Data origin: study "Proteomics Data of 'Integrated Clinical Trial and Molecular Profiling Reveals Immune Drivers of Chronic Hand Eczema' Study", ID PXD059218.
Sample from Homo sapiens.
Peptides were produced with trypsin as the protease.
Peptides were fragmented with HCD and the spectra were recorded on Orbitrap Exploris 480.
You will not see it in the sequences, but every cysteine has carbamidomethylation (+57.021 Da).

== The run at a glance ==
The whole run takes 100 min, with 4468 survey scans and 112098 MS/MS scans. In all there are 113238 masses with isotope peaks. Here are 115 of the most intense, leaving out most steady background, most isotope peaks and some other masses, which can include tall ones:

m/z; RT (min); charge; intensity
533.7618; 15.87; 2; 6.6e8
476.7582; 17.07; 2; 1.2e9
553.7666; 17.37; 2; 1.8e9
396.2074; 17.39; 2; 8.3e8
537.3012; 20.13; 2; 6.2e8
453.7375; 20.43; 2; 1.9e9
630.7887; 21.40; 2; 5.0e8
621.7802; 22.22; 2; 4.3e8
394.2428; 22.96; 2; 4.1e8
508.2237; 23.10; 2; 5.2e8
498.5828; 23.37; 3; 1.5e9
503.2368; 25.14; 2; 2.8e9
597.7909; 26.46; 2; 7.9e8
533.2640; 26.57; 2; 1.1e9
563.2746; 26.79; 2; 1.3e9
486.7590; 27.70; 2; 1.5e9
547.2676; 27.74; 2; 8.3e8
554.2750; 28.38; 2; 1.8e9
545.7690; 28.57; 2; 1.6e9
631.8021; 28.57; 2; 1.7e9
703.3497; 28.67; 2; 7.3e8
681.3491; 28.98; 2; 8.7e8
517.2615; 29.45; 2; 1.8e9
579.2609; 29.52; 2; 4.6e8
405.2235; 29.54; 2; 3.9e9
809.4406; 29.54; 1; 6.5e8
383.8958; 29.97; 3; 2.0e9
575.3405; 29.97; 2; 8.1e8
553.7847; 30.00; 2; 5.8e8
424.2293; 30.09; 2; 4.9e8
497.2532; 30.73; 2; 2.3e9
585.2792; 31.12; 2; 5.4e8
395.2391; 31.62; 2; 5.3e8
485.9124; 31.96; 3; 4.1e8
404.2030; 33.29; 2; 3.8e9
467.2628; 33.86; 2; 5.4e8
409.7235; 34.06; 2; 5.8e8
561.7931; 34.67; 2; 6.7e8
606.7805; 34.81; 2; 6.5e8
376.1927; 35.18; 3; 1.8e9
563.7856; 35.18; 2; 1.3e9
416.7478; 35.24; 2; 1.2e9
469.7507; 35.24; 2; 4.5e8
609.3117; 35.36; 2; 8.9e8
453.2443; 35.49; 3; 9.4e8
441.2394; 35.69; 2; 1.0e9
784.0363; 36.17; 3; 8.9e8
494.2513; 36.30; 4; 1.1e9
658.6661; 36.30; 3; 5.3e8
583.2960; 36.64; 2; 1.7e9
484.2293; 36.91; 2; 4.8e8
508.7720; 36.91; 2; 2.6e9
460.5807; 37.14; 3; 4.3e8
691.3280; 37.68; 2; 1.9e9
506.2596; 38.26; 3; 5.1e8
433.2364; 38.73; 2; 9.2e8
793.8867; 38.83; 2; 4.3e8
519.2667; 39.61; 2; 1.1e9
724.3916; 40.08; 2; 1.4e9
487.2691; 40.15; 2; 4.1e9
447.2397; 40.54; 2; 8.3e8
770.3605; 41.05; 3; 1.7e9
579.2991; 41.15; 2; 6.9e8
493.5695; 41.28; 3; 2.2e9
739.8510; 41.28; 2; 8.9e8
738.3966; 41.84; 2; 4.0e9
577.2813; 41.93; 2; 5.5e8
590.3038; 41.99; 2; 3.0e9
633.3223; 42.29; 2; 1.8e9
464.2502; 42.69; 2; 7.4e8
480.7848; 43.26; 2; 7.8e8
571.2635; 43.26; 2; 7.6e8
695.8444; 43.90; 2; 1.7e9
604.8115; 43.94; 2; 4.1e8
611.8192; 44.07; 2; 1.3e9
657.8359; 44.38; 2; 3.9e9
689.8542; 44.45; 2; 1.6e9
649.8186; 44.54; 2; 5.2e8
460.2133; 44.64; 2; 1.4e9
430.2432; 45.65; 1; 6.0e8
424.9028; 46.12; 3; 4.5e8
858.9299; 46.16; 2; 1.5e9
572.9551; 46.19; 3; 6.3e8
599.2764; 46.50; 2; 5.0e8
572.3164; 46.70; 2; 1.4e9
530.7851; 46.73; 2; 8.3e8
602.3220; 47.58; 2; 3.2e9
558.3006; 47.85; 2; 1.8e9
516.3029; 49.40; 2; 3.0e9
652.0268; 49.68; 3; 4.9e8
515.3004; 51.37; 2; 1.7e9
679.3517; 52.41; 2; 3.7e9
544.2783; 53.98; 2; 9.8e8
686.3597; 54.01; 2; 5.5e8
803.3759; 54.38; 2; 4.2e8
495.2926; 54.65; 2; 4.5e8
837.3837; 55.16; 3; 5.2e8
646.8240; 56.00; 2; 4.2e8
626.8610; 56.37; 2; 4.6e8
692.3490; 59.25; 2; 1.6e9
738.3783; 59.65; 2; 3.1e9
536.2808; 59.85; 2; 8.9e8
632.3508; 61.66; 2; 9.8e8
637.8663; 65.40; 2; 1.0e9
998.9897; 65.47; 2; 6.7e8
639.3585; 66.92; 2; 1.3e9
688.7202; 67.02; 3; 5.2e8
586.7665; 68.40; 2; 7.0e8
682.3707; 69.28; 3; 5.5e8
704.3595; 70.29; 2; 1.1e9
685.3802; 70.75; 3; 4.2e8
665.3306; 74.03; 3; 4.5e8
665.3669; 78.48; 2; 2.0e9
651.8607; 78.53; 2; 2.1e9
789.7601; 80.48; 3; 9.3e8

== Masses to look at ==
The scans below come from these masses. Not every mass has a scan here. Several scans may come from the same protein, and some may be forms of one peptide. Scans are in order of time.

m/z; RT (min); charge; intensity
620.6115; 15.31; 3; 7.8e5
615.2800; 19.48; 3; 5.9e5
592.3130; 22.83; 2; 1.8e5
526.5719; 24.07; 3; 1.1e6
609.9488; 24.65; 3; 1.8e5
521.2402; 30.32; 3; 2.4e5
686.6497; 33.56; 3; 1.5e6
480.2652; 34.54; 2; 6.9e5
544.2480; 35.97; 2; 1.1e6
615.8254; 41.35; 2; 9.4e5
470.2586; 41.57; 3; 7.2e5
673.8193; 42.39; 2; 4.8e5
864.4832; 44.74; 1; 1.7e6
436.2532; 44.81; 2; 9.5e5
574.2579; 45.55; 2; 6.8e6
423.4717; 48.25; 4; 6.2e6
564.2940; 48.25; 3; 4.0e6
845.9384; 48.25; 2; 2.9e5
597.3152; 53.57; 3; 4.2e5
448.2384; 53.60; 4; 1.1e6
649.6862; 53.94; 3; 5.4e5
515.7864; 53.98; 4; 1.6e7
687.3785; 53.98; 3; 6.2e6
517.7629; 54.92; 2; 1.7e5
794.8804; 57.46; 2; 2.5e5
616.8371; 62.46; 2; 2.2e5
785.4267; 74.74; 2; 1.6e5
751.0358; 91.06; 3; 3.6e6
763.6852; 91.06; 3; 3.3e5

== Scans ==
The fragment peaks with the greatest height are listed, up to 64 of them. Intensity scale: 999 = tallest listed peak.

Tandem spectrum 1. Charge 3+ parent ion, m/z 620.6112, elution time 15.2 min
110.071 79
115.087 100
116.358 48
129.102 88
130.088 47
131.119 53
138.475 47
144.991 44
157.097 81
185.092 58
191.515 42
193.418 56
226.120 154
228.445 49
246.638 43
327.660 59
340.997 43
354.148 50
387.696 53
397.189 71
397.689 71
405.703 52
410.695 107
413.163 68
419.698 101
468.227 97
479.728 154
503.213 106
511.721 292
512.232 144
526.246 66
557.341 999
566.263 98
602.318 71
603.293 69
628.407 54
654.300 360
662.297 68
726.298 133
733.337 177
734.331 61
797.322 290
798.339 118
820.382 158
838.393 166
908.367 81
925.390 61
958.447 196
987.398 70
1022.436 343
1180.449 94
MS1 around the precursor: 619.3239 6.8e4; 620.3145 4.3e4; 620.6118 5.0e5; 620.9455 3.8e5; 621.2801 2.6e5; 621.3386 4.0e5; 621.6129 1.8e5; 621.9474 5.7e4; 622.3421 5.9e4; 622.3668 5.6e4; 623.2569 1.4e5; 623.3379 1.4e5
Candidates, best first:
#1 IQHM[Oxidation]QPSPQACNSAM[Oxidation]K, probability 90%
From: Ribonuclease 7 (RNASE7, Q9H1E1)
Interpreted peaks:
ion	m/z
imm. H	110.07
y1-H2O	129.10
y1-NH3	130.09
int PS-CO	157.10
int PS	185.09
int QP	226.12
b5(2+)	327.66
b7-H2O(2+)	410.70
int QHM[Oxidation]	413.16
b7(2+)	419.70
b8(2+)	468.23
y9-CH4SO(2+)	479.73
y9-NH3(2+)	503.21
y9(2+)	511.72
b4	526.25
y5	566.26
b5	654.30
y6-CH4SO	662.30
y6	726.30
b6-H2O	733.34
b6-NH3	734.33
y7	797.32
b7-H2O	820.38
b7	838.39
y8-NH3	908.37
y8	925.39
y9-CH4SO	958.45
y9	1022.44

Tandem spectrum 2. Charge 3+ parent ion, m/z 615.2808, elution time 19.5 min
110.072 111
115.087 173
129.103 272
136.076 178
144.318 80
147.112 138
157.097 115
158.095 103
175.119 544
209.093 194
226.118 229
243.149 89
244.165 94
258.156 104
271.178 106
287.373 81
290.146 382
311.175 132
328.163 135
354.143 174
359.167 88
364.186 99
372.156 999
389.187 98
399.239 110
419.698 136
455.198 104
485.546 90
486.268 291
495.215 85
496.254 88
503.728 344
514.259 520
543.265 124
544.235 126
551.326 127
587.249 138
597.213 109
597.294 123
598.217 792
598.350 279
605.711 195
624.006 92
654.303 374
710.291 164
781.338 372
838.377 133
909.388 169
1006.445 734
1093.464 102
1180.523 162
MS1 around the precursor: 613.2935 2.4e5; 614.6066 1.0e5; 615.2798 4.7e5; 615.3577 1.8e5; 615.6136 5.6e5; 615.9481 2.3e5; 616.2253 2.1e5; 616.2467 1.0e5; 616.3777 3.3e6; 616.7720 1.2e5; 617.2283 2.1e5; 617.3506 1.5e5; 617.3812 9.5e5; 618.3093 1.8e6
Compared with scan 1, this peptide measures about 15.99 Da lighter. The peaks in common include scan 1's b5, b7 and b7(2+). Moved by the same mass, divided by the ion's charge: that scan's y6 to 710.29, y7 to 781.34, y8 to 909.39, y9 to 1006.45, y9(2+) to 503.73.
Candidates, best first:
#1 IQHM[Oxidation]QPSPQACNSAMK, probability 90%
From: Ribonuclease 7 (RNASE7, Q9H1E1)
Interpreted peaks:
ion	m/z
imm. H	110.07
y1-H2O	129.10
y1	147.11
b7(2+)	419.70
y8(2+)	455.20
y9-NH3(2+)	495.22
y9(2+)	503.73
y11-NH3(2+)	587.25
b5	654.30
y6	710.29
y7	781.34
b7	838.38
y8	909.39
y9	1006.45
y10	1093.46

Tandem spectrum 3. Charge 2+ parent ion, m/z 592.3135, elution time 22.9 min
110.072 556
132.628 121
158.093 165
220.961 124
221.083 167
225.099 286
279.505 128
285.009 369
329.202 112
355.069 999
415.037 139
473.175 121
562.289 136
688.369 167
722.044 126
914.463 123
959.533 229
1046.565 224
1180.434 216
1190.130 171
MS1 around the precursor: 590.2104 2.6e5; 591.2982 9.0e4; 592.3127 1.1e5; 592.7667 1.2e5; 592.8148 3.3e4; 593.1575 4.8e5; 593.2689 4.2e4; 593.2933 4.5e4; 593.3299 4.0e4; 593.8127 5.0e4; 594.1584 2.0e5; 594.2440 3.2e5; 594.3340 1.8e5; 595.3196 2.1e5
Candidates, best first:
#1 HSSALGGASLGAR, probability 90%
From: N-acetyl-D-glucosamine kinase (NAGK, Q9UJ70)
Interpreted peaks:
ion	m/z
imm. H	110.07
y1-NH3	158.09
b2	225.10
y8	688.37
y11	959.53
y12	1046.57

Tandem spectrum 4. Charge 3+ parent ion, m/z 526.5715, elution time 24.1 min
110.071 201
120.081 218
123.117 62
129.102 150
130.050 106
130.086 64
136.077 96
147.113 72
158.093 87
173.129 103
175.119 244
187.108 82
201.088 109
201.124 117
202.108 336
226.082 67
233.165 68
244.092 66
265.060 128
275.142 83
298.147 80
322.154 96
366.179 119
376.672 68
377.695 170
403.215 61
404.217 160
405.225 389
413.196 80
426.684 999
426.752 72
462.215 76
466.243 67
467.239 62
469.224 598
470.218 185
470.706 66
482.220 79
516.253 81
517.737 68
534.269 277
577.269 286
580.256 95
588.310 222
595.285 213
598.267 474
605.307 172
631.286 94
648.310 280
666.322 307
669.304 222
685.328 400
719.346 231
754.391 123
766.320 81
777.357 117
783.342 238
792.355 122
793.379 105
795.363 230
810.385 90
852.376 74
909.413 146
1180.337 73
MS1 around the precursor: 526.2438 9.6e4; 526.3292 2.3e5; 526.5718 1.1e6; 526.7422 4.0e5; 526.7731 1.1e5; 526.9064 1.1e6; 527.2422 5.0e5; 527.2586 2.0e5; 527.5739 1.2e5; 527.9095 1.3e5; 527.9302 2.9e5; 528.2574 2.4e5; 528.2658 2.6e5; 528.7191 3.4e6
Candidates, best first:
#1 EVHTQAENAEFM[Oxidation]R, probability 99%
From: Heme oxygenase 1 (HMOX1, P09601)
Interpreted peaks:
ion	m/z
imm. H	110.07
imm. F	120.08
y1-NH3	158.09
y1	175.12
int AE	201.09
a2	201.12
int EN-H2O	226.08
int EN	244.09
b5(2+)	298.15
y2	322.15
b3	366.18
y3-CH4SO	405.23
int VHTQ	466.24
y3	469.22
y4-CH4SO	534.27
b5-H2O	577.27
y4-H2O	580.26
b5	595.29
y4	598.27
y5-CH4SO	605.31
b6-H2O	648.31
b6	666.32
y5	669.30
y6-CH4SO	719.35
y6-NH3	766.32
b7-H2O	777.36
y6	783.34
b7	795.36
b8	909.41

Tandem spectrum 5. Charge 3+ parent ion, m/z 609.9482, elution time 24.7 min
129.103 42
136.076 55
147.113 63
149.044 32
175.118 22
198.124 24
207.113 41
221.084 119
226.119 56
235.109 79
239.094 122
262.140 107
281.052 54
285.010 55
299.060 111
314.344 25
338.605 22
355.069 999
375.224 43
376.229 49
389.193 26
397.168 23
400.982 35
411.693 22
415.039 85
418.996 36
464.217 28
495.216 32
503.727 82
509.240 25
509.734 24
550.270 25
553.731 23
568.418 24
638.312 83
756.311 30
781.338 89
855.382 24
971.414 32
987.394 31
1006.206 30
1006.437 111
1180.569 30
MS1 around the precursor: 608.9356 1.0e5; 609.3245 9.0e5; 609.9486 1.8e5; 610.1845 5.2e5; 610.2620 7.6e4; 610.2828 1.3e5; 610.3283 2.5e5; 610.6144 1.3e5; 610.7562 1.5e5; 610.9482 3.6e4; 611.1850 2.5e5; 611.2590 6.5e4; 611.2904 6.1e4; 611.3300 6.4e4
Relative to scan 2, the neutral mass is about 16.00 Da lighter. Recurring here: that scan's y1, y7, y9 and y9(2+). Moved by the same mass, divided by the ion's charge: that scan's b5 to 638.31, b7(2+) to 411.69.
Candidates, best first:
#1 IQHMQPSPQACNSAMK, probability 90%
From: Ribonuclease 7 (RNASE7, Q9H1E1)
Interpreted peaks:
ion	m/z
y1-H2O	129.10
y1	147.11
b7(2+)	411.69
y9-NH3(2+)	495.22
y9(2+)	503.73
y5	550.27
b5	638.31
y7	781.34
y9	1006.44

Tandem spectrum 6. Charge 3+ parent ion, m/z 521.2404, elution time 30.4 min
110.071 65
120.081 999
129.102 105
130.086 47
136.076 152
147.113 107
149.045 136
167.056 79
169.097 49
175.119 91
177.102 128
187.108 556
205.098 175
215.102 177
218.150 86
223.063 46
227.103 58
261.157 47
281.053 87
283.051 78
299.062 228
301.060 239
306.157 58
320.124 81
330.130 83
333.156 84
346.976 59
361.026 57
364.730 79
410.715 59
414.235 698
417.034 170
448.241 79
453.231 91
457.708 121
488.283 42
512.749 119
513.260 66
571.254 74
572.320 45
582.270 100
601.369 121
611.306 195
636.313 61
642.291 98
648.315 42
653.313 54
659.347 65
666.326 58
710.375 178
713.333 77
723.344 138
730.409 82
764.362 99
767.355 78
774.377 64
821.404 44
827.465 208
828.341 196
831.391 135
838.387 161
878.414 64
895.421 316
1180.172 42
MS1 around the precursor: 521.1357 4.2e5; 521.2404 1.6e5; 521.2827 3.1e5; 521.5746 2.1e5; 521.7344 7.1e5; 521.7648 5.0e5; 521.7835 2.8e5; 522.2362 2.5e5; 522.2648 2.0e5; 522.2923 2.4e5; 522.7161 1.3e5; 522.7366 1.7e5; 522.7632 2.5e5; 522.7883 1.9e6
Against scan 4, this peptide measures about 15.99 Da lighter. Recurring here: scan 4's b6 and y1. Shifted by that mass: that scan's y2 to 306.16, y3 to 453.23, y4 to 582.27, y5 to 653.31, y6 to 767.36.
Candidates, best first:
#1 EVHTQAENAEFMR, probability 99%
From: Heme oxygenase 1 (HMOX1, P09601)
Interpreted peaks:
ion	m/z
imm. H	110.07
imm. F	120.08
y1	175.12
y2	306.16
y3	453.23
y4	582.27
b6-H2O	648.32
y5	653.31
b6	666.33
y6	767.36
Likely also present: DVDAAYM[Oxidation]NK/2 at m/z 521.73, with y1 147.11, b2 215.10, y2 261.16, b3 330.13, y4 571.25, y5 642.29, y6 713.33

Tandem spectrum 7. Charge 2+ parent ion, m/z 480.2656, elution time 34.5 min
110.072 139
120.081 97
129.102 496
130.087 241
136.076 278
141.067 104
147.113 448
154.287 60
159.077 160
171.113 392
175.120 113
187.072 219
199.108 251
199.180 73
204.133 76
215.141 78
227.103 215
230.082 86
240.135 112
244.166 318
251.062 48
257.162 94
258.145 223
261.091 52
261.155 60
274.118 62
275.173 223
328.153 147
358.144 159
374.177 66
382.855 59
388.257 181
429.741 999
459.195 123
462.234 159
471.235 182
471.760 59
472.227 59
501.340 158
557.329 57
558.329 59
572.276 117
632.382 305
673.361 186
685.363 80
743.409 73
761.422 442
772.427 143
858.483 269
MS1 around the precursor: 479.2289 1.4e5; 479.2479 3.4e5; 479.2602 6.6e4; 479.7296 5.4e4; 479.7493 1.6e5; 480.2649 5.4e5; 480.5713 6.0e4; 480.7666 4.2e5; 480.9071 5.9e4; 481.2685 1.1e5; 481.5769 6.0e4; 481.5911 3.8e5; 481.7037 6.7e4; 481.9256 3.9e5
Candidates, best first:
#1 TPEMIIQK, probability 90%
Interpreted peaks:
ion	m/z
y1-H2O	129.10
y1-NH3	130.09
y1	147.11
a2	171.11
b2	199.11
int PE	227.10
y2-H2O	257.16
y2-NH3	258.15
int EM	261.09
y2	275.17
b3	328.15
int PEM	358.14
int EMI	374.18
y3	388.26
y7(2+)	429.74
b4	459.20
precursor-NH3(2+)	471.76
y4	501.34
b5	572.28
y5	632.38
b6	685.36
y6-H2O	743.41
y6	761.42
y7	858.48

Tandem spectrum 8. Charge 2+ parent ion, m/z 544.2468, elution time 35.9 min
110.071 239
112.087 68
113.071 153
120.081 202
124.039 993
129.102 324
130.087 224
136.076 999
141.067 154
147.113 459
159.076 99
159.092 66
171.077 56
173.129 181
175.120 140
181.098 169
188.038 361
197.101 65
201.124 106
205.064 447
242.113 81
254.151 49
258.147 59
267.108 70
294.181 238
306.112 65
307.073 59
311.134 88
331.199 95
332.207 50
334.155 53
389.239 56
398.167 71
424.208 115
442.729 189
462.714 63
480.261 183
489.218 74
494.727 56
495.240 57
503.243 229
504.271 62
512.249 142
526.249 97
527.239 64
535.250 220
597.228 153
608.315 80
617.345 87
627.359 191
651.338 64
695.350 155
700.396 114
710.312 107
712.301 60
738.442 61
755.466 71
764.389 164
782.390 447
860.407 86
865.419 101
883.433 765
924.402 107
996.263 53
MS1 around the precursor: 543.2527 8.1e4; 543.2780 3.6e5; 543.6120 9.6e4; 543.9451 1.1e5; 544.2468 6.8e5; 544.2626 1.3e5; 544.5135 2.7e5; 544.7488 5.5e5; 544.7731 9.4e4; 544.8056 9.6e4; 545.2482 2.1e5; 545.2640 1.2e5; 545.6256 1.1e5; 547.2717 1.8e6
Candidates, best first:
#1 GM[Oxidation]TSSQWFK, probability 99%
From: Ribonuclease 7 (RNASE7, Q9H1E1)
Interpreted peaks:
ion	m/z
imm. F	120.08
y1-H2O	129.10
y1-NH3	130.09
b2-CH4SO	141.07
y1	147.11
imm. W	159.09
b2	205.06
b3-CH4SO	242.11
y2	294.18
b3	306.11
y3	480.26
precursor-CH4SO(2+)	512.25
y4	608.32
y5	695.35
y6	782.39
y7-H2O	865.42
y7	883.43

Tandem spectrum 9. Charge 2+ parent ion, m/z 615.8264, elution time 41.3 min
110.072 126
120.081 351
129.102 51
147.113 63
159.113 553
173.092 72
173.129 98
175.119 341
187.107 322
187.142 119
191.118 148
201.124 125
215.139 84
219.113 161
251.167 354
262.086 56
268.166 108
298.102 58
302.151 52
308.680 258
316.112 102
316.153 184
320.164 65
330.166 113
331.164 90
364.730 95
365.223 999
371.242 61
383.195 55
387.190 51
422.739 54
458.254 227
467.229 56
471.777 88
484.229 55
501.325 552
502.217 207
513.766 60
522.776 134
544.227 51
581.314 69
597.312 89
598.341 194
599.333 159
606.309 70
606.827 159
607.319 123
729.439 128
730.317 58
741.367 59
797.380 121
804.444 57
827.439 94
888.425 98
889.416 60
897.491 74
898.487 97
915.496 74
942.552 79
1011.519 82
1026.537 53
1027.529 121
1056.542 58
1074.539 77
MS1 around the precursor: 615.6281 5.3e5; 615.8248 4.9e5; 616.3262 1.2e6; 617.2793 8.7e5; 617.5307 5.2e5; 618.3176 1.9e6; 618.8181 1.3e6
Candidates, best first:
#1 EVSVEADRLGR, probability 55%
Interpreted peaks:
ion	m/z
y1	175.12
a2	201.12
int EAD-H2O	298.10
y5(2+)	308.68
int EAD	316.11
b3	316.15
int SVEA	387.19
y8(2+)	458.25
y4	501.33
y5-H2O	598.34
y5-NH3	599.33
precursor-H2O(2+)	606.83
precursor-NH3(2+)	607.32
b7	730.32
y8-H2O	897.49
y8-NH3	898.49
y8	915.50
b10	1056.54

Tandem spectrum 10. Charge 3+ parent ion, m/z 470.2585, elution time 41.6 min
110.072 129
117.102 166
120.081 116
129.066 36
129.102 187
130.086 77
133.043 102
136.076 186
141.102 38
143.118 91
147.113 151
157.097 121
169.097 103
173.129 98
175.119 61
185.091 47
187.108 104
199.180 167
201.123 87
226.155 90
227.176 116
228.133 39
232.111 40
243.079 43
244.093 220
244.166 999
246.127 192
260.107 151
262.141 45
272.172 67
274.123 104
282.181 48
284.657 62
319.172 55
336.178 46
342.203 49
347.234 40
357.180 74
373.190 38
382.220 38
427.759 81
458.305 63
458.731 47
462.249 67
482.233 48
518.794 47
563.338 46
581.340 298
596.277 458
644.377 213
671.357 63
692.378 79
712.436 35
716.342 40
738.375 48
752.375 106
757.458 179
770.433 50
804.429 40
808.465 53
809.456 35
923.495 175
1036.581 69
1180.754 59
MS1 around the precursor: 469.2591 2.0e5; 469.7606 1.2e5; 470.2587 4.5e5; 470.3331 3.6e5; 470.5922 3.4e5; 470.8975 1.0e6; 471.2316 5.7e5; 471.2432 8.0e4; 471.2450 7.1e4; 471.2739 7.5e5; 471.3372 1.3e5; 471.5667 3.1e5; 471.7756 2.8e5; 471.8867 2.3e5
Candidates, best first:
#1 VCLLDVQPHTVK, probability 99%
From: MAGUK p55 subfamily member 7 (MPP7, Q5T2T1)
Interpreted peaks:
ion	m/z
imm. H	110.07
y1-H2O	129.10
y1-NH3	130.09
imm. C(cam)	133.04
y1	147.11
a2	232.11
b2	260.11
int LLD	342.20
y3	347.23
b3	373.19
y8(2+)	462.25
y9(2+)	518.79
y5	581.34
y6-NH3	692.38
y7	808.47
y8	923.50
y9	1036.58
Likely also present: VSLAGACGVGGYGSR/3 at m/z 470.90, with y1 175.12, b2 187.11, y3 319.17, y4 482.23, y6 596.28, b8 716.34

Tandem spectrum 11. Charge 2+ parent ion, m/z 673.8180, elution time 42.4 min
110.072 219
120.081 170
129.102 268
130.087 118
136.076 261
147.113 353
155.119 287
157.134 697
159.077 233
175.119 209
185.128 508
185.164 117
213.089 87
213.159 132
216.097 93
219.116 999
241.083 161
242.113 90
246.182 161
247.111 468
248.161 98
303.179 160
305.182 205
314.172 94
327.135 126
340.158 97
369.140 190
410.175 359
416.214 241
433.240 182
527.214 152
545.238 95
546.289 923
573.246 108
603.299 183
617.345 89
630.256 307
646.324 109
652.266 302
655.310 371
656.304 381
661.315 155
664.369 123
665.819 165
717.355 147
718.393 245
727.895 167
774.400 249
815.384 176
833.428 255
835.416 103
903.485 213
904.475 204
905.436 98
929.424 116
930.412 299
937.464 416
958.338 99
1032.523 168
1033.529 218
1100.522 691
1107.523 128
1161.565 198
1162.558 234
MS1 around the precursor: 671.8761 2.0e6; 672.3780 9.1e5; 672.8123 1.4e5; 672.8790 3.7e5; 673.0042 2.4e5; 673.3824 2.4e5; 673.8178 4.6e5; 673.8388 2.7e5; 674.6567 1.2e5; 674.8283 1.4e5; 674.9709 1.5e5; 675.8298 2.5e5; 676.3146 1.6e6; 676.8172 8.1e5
Candidates, best first:
#1 M[Oxidation]VYYLDPSSQK, probability 99%
From: N-alpha-acetyltransferase 15, NatA auxiliary subunit (NAA15, Q9BXJ9)
Interpreted peaks:
ion	m/z
y1-H2O	129.10
y1-NH3	130.09
imm. Y	136.08
y1	147.11
a2	219.12
b2	247.11
b3	410.18
y5	546.29
y6	661.32
y7	774.40
y8	937.46
y9	1100.52

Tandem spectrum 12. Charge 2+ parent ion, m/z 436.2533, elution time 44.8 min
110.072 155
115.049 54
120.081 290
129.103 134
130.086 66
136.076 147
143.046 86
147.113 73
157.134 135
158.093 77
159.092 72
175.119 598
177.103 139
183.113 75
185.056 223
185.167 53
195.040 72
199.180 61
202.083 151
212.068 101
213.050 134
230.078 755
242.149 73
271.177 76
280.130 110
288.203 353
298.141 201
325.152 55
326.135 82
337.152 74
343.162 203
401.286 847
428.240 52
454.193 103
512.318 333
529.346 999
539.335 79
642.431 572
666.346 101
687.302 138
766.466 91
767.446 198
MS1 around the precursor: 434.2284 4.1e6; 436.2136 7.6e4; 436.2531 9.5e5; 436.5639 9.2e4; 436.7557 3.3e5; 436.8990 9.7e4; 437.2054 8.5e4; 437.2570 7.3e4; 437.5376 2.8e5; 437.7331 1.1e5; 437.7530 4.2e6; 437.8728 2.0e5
Candidates, best first:
#1 DNLQILR, probability 99%
From: N-alpha-acetyltransferase 15, NatA auxiliary subunit (NAA15, Q9BXJ9) (or a close relative)
Interpreted peaks:
ion	m/z
y1-NH3	158.09
y1	175.12
a2	202.08
b2-H2O	212.07
b2-NH3	213.05
b2	230.08
int LQ	242.15
y2-NH3	271.18
y2	288.20
b3-H2O	325.15
b3-NH3	326.14
b3	343.16
y3	401.29
b4-NH3	454.19
y4-NH3	512.32
y4	529.35
y5	642.43

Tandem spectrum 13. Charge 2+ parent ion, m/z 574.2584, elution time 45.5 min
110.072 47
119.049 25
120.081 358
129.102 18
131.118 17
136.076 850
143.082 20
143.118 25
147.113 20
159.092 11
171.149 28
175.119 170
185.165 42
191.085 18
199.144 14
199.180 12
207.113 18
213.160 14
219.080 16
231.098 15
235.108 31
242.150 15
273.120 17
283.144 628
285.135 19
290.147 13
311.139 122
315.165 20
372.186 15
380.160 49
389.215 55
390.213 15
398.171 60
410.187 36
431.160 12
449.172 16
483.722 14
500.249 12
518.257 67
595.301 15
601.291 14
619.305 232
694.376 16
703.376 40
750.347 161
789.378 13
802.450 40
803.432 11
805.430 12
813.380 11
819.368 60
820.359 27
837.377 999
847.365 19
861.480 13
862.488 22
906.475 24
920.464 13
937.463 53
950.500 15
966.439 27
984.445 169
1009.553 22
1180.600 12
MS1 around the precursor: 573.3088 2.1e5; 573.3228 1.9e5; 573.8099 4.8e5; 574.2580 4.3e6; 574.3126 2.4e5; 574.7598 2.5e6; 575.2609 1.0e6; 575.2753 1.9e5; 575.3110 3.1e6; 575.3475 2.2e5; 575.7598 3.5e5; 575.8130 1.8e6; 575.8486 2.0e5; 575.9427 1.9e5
Candidates, best first:
#1 YFSMTEVDR, probability 99%
From: Arginase-1 (ARG1, P05089)
Interpreted peaks:
ion	m/z
imm. F	120.08
imm. Y	136.08
y1	175.12
int SM-CO	191.09
int FS-CO	207.11
int SM	219.08
int TE	231.10
int FS	235.11
y2-NH3	273.12
a2	283.14
y2	290.15
b2	311.14
y3-NH3	372.19
b3-H2O	380.16
y3	389.22
b3	398.17
y7-H2O(2+)	410.19
int SMTE	449.17
y8-H2O(2+)	483.72
y4-H2O	500.25
y4	518.26
y5-H2O	601.29
y5	619.31
y6	750.35
y7-H2O	819.37
y7	837.38
y8-H2O	966.44
y8	984.45

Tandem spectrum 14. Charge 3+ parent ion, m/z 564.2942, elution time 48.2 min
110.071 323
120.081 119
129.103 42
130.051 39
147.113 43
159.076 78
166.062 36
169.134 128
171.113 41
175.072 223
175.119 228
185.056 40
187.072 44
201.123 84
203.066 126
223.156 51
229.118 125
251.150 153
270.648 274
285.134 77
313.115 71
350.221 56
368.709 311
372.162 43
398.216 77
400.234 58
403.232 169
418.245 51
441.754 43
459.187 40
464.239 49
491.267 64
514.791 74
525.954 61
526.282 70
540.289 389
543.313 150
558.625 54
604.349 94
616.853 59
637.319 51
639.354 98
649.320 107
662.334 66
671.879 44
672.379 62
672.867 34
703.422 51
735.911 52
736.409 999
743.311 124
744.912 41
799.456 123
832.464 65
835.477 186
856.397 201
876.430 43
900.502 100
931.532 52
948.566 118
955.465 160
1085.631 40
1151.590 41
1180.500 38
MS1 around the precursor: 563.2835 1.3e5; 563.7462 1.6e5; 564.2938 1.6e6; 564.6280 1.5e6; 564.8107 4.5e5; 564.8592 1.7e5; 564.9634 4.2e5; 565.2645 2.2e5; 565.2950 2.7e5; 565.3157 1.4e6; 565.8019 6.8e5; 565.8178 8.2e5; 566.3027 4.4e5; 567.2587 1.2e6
Candidates, best first:
#1 DSQQFHLVPVHLDR, probability 99%
From: Ribonuclease 7 (RNASE7, Q9H1E1)
Interpreted peaks:
ion	m/z
imm. H	110.07
imm. F	120.08
a2	175.07
y1	175.12
b2-H2O	185.06
int LD-CO	201.12
b2	203.07
int HL-CO	223.16
int LD	229.12
int HL	251.15
y4(2+)	270.65
int FH	285.13
b3-H2O	313.12
int HLV	350.22
y6(2+)	368.71
b6(2+)	372.16
y3	403.23
y7(2+)	418.25
b4	459.19
y13(3+)	525.95
int QFHL	526.28
y4	540.29
y9(2+)	543.31
precursor-NH3(3+)	558.63
y10(2+)	616.85
y5	639.35
y11-H2O(2+)	671.88
y11-H2O(2+) 13C	672.38
y12-H2O(2+)	735.91
y6	736.41
b6	743.31
y12(2+)	744.91
y7	835.48
b7	856.40
y8-NH3	931.53
y8	948.57
b8	955.47
y9	1085.63
b10	1151.59

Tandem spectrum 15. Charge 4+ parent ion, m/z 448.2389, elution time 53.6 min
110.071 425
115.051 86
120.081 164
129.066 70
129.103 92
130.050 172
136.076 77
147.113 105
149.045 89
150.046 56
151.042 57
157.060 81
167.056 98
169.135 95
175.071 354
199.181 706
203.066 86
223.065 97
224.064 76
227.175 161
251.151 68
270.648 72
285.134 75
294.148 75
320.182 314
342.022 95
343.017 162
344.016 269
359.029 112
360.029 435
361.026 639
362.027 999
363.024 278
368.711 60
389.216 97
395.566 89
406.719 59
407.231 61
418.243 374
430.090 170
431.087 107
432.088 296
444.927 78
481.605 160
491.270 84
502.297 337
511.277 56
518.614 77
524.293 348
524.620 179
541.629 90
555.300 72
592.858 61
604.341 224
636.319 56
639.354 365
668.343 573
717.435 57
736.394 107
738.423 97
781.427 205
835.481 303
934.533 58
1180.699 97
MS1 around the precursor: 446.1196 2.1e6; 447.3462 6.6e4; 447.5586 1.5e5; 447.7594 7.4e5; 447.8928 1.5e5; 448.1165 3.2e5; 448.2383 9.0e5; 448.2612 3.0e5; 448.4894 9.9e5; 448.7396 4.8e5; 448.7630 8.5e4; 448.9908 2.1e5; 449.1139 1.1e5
Against scan 14, this peptide measures about 99.07 Da heavier. Shared peaks include scan 14's b2. Moved by the same mass, divided by the ion's charge: that scan's y3 to 502.30 (y4 here), y4 to 639.35 (y5 here), y4(2+) to 320.18 (y5(2+) here), y5 to 738.42 (y6 here), y6 to 835.48 (y7 here).
Candidates, best first:
#1 DSQQFHLVPVHLDRV, probability 99%
From: Ribonuclease 7 (RNASE7, Q9H1E1)
Interpreted peaks:
ion	m/z
imm. H	110.07
imm. F	120.08
a2	175.07
b2	203.07
y5(2+)	320.18
y3	389.22
y10(3+)	395.57
y7(2+)	418.24
y4	502.30
y10(2+)	592.86
b11-NH3(2+)	636.32
y5	639.35
y6	738.42
y7	835.48
y8	934.53

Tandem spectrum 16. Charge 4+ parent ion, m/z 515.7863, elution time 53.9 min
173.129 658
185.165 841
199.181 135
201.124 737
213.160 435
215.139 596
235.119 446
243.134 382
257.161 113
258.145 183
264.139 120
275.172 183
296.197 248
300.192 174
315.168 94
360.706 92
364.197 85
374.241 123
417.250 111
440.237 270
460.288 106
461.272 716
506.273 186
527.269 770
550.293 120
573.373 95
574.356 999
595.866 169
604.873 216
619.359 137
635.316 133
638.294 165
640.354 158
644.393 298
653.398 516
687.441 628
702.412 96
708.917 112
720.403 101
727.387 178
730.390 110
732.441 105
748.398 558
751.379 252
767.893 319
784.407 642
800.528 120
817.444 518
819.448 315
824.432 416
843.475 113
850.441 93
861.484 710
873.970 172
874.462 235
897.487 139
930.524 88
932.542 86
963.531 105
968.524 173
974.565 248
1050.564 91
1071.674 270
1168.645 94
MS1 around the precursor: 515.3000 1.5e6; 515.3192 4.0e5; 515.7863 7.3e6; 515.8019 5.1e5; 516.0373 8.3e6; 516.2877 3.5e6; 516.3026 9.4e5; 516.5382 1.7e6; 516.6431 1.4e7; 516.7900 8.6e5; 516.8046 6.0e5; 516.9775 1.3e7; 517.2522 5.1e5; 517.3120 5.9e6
Candidates, best first:
#1 ISLVLGGDHSLAIGSISGHAR, probability 99%
From: Arginase-1 (ARG1, P05089)
Interpreted peaks:
ion	m/z
a2	173.13
b2	201.12
y7(3+)	243.13
int IGS	258.15
y5(2+)	264.14
b3-H2O	296.20
int SLV	300.19
y7(2+)	364.20
y4	440.24
y5	527.27
y6	640.35
y7	727.39
y16(2+)	767.89
y8	784.41
y17(2+)	824.43
y18(2+)	873.97
y9	897.49
y10	968.52
y12	1168.65
Likely also present: VLDELTLAR/2 at m/z 515.30, with b2 213.16, y4 460.29, y5 573.37, y6 702.41, y7 817.44, y8 930.52

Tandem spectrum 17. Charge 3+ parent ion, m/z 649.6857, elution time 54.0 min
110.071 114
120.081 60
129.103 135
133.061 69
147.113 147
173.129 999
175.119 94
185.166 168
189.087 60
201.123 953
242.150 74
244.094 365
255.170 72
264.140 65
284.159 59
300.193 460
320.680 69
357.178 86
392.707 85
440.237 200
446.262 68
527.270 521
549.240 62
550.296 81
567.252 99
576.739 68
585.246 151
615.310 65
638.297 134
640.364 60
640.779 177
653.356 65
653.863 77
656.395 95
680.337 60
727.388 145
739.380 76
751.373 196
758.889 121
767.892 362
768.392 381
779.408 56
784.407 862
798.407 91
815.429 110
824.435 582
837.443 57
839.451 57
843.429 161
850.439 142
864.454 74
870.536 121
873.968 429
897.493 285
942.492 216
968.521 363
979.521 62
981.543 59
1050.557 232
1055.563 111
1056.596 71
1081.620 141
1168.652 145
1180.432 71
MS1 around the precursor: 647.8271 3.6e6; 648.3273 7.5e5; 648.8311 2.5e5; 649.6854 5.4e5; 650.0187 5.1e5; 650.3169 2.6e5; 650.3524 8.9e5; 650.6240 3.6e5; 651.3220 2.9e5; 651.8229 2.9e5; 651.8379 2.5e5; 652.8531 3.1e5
Relative to scan 16, this peptide measures about 113.08 Da lighter. The two peak together, so the shorter may have broken off the longer in the ion source. Recurring here: scan 16's y7, y8, y9, y10, y12, y16(2+), y17(2+) and y18(2+).
Candidates, best first:
#1 SLVLGGDHSLAIGSISGHAR, probability 99%
From: Arginase-1 (ARG1, P05089)
Interpreted peaks:
ion	m/z
imm. H	110.07
a2	173.13
y1	175.12
b2	201.12
int AIG	242.15
y5(2+)	264.14
b3	300.19
y6(2+)	320.68
y8(2+)	392.71
y4	440.24
y5	527.27
y13(2+)	653.36
y13(2+) 13C	653.86
y7	727.39
y15(2+)	739.38
y16-H2O(2+)	758.89
y16(2+)	767.89
y16(2+) 13C	768.39
b8	779.41
y8	784.41
y17-H2O(2+)	815.43
y17(2+)	824.44
y18(2+)	873.97
y9	897.49
y10	968.52
b10	979.52
b11	1050.56
y11	1081.62
y12	1168.65

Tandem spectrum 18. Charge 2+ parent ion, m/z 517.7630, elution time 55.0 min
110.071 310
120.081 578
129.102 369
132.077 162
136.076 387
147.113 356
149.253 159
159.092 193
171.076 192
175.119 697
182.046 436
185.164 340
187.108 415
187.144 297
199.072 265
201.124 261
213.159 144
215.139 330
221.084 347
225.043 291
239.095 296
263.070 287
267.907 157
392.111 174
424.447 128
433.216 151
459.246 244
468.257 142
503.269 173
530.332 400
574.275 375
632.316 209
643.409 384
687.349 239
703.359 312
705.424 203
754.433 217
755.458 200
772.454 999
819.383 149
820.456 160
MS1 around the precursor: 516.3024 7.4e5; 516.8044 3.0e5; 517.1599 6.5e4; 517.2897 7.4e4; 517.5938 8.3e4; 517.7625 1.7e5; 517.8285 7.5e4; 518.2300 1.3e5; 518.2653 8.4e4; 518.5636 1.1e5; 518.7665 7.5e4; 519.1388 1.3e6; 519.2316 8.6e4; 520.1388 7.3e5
Candidates, best first:
#1 DM[Oxidation]ELELLR, probability 99%
From: Laminin subunit beta-3 (LAMB3, Q13751)
Interpreted peaks:
ion	m/z
y1	175.12
b2-CH4SO	199.07
b2	263.07
b3	392.11
y4	530.33
y5	643.41
y6-H2O	754.43
y6	772.45

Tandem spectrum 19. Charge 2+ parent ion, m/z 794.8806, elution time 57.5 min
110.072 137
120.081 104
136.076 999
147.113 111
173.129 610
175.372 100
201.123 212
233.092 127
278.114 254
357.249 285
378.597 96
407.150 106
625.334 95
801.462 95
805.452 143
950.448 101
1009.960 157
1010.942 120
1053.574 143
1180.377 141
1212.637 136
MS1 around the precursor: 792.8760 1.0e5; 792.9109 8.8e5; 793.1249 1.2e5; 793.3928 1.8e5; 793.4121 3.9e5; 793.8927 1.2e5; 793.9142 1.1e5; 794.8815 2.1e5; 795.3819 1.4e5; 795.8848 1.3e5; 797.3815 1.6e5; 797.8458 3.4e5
Candidates, best first:
#1 YNEETFGYEVPIK, probability 99%
From: Malectin (MLEC, Q14165)
Interpreted peaks:
ion	m/z
imm. F	120.08
imm. Y	136.08
y1	147.11
b2	278.11
y3	357.25
b3	407.15
y7	805.45
y9	1053.57

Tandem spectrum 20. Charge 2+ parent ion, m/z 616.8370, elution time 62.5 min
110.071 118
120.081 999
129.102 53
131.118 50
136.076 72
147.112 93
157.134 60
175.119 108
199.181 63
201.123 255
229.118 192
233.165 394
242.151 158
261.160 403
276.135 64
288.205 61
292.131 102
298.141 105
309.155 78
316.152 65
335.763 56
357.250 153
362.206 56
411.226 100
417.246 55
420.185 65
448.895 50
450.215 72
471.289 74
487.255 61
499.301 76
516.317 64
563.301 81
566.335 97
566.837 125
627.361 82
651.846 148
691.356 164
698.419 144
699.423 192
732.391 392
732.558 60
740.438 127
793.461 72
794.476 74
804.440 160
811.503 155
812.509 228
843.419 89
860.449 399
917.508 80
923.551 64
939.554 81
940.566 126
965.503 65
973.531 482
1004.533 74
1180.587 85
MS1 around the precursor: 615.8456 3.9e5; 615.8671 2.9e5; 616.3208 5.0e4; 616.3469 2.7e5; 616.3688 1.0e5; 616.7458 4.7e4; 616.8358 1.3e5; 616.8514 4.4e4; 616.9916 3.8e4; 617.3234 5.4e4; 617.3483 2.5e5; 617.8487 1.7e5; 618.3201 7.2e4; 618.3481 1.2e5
Candidates, best first:
#1 DLSLLQIQM[Oxidation]R, probability 99%
From: N-alpha-acetyltransferase 15, NatA auxiliary subunit (NAA15, Q9BXJ9) (or a close relative)
Interpreted peaks:
ion	m/z
y1	175.12
a2	201.12
b2	229.12
b3-H2O	298.14
b3	316.15
b4-H2O	411.23
y3	450.22
y4-CH4SO	499.30
y4	563.30
y5-CH4SO	627.36
y5	691.36
y6-CH4SO	740.44
y6	804.44
y7	917.51

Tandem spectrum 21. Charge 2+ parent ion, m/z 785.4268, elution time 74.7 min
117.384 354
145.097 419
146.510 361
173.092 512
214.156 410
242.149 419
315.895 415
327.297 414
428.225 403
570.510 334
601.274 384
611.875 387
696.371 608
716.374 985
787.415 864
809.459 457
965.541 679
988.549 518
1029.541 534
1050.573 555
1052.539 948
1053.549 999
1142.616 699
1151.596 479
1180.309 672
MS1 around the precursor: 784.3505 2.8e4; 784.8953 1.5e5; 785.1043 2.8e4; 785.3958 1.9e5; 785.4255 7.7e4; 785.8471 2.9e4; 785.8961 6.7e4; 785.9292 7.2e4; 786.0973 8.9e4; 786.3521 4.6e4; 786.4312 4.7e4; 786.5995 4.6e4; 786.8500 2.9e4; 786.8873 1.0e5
Candidates, best first:
#1 QLWIELAPLSM[Oxidation]PR, probability 90%
From: Gigaxonin (GAN, Q9H2C0)
Interpreted peaks:
ion	m/z
a2	214.16
b2	242.15
b3	428.23
y6	716.37
y7	787.42
y9-CH4SO	965.54
y9	1029.54
y10	1142.62

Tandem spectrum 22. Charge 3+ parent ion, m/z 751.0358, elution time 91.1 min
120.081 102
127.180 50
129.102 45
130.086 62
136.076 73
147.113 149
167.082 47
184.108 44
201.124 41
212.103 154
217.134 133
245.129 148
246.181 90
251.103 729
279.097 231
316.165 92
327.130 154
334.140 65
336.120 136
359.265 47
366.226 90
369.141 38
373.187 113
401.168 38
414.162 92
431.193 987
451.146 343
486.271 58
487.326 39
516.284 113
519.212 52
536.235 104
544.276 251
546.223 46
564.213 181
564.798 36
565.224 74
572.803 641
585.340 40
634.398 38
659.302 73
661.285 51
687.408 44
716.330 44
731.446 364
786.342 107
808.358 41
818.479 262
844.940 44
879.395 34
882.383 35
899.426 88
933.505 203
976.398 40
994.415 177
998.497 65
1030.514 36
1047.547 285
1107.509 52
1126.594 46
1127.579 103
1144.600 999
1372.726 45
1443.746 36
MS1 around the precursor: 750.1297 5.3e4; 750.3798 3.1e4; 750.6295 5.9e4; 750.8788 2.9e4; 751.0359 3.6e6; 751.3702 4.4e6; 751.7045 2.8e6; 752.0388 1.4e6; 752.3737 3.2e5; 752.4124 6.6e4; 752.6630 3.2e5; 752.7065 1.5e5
Candidates, best first:
#1 DYGDLPFADIPNDSPFQIVK, probability 99%
From: Arginase-1 (ARG1, P05089)
Interpreted peaks:
ion	m/z
imm. F	120.08
y1-H2O	129.10
y1-NH3	130.09
imm. Y	136.08
y1	147.11
int PN-CO	184.11
int PN	212.10
int PF-CO	217.13
int PF	245.13
y2	246.18
a2	251.10
b2	279.10
int PFA	316.17
int PND	327.13
int FAD	334.14
b3	336.12
y3	359.27
y6(2+)	366.23
int PFQ	373.19
int PNDS	414.16
int PFAD	431.19
b4	451.15
int PFQI	486.27
y4	487.33
int PFADI	544.28
b5-H2O	546.22
y10(2+)	572.80
int PFQIV	585.34
y5	634.40
b6	661.29
y6	731.45
b7	808.36
y7	818.48
b8	879.40
y8	933.51
b9-H2O	976.40
b9	994.42
y9-NH3	1030.51
y9	1047.55
b10	1107.51
y10-H2O	1126.59
y10-NH3	1127.58
y10	1144.60
y13	1443.75

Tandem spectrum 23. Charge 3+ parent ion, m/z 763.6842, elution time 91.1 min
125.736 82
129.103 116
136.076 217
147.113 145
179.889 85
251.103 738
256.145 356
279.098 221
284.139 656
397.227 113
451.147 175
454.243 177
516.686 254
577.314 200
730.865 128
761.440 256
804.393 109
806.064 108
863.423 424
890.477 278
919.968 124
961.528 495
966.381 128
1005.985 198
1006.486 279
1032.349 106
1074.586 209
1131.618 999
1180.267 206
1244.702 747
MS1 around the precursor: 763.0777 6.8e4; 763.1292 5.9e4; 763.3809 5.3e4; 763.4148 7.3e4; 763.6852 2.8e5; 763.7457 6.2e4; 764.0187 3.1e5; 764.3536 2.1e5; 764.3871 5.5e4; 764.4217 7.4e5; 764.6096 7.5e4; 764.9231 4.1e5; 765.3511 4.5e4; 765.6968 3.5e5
Candidates, best first:
#1 DYGDLPFADIPNDSPFQIVK and a calcium ion in place of two protons (+37.947 Da), position not fixed by the fragments, probability 40%
From: Arginase-1 (ARG1, P05089), if the peptide is right
Interpreted peaks:
ion	m/z
y1-H2O	129.10
imm. Y	136.08
y1	147.11
a2	251.10
b2	279.10
b4	451.15
y15(2+)	863.42
y16(2+)	919.97
y18(2+)	1005.99
y18(2+) 13C	1006.49
b9	1032.35

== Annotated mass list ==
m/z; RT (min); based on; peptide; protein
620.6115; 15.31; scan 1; IQHM[Oxidation]QPSPQACNSAM[Oxidation]K; RNASE7
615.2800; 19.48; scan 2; IQHM[Oxidation]QPSPQACNSAMK; RNASE7
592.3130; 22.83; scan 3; HSSALGGASLGAR; NAGK
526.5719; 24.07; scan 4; EVHTQAENAEFM[Oxidation]R; HMOX1
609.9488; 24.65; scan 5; IQHMQPSPQACNSAMK; RNASE7
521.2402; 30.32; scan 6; EVHTQAENAEFMR; HMOX1
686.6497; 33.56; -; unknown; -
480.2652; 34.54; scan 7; TPEMIIQK; -
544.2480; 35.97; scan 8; GM[Oxidation]TSSQWFK; RNASE7
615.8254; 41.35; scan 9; EVSVEADRLGR (uncertain); -
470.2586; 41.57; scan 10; VCLLDVQPHTVK; MPP7
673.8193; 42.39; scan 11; M[Oxidation]VYYLDPSSQK; NAA15
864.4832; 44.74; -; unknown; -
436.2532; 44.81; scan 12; DNLQILR; NAA15 (or a close relative)
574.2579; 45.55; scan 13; YFSMTEVDR; ARG1
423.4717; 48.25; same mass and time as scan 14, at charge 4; DSQQFHLVPVHLDR; RNASE7
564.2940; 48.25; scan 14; DSQQFHLVPVHLDR; RNASE7
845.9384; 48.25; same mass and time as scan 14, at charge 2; DSQQFHLVPVHLDR; RNASE7
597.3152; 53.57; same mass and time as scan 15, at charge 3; DSQQFHLVPVHLDRV; RNASE7
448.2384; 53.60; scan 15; DSQQFHLVPVHLDRV; RNASE7
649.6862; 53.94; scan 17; SLVLGGDHSLAIGSISGHAR; ARG1
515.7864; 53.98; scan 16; ISLVLGGDHSLAIGSISGHAR; ARG1
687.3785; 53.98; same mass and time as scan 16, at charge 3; ISLVLGGDHSLAIGSISGHAR; ARG1
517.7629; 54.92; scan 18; DM[Oxidation]ELELLR; LAMB3
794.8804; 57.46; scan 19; YNEETFGYEVPIK; MLEC
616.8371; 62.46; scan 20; DLSLLQIQM[Oxidation]R; NAA15 (or a close relative)
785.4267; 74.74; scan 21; QLWIELAPLSM[Oxidation]PR; GAN
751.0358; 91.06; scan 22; DYGDLPFADIPNDSPFQIVK; ARG1
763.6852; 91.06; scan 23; DYGDLPFADIPNDSPFQIVK with a calcium ion in place of two protons (+37.947 Da) (unlocalised) (only a guess); ARG1, if the peptide is right

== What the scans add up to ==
- Scans 1, 2, 5, 8, 14 and 15: 4 peptides of Ribonuclease 7 (RNASE7, Q9H1E1). These scans cover residues 32-56 and 141-155 of its 156 residues.
- Scans 11, 12 and 20: 3 peptides of N-alpha-acetyltransferase 15, NatA auxiliary subunit (NAA15, Q9BXJ9). These scans cover residues 112-128 and 771-781 of its 866 residues. 2 of the peptides could also come from a close relative.
- Scans 13, 16, 17 and 22: 4 peptides of Arginase-1 (ARG1, P05089). These scans cover residues 49-68, 93-113 and 197-205 of its 322 residues. Scan 23 may belong here too.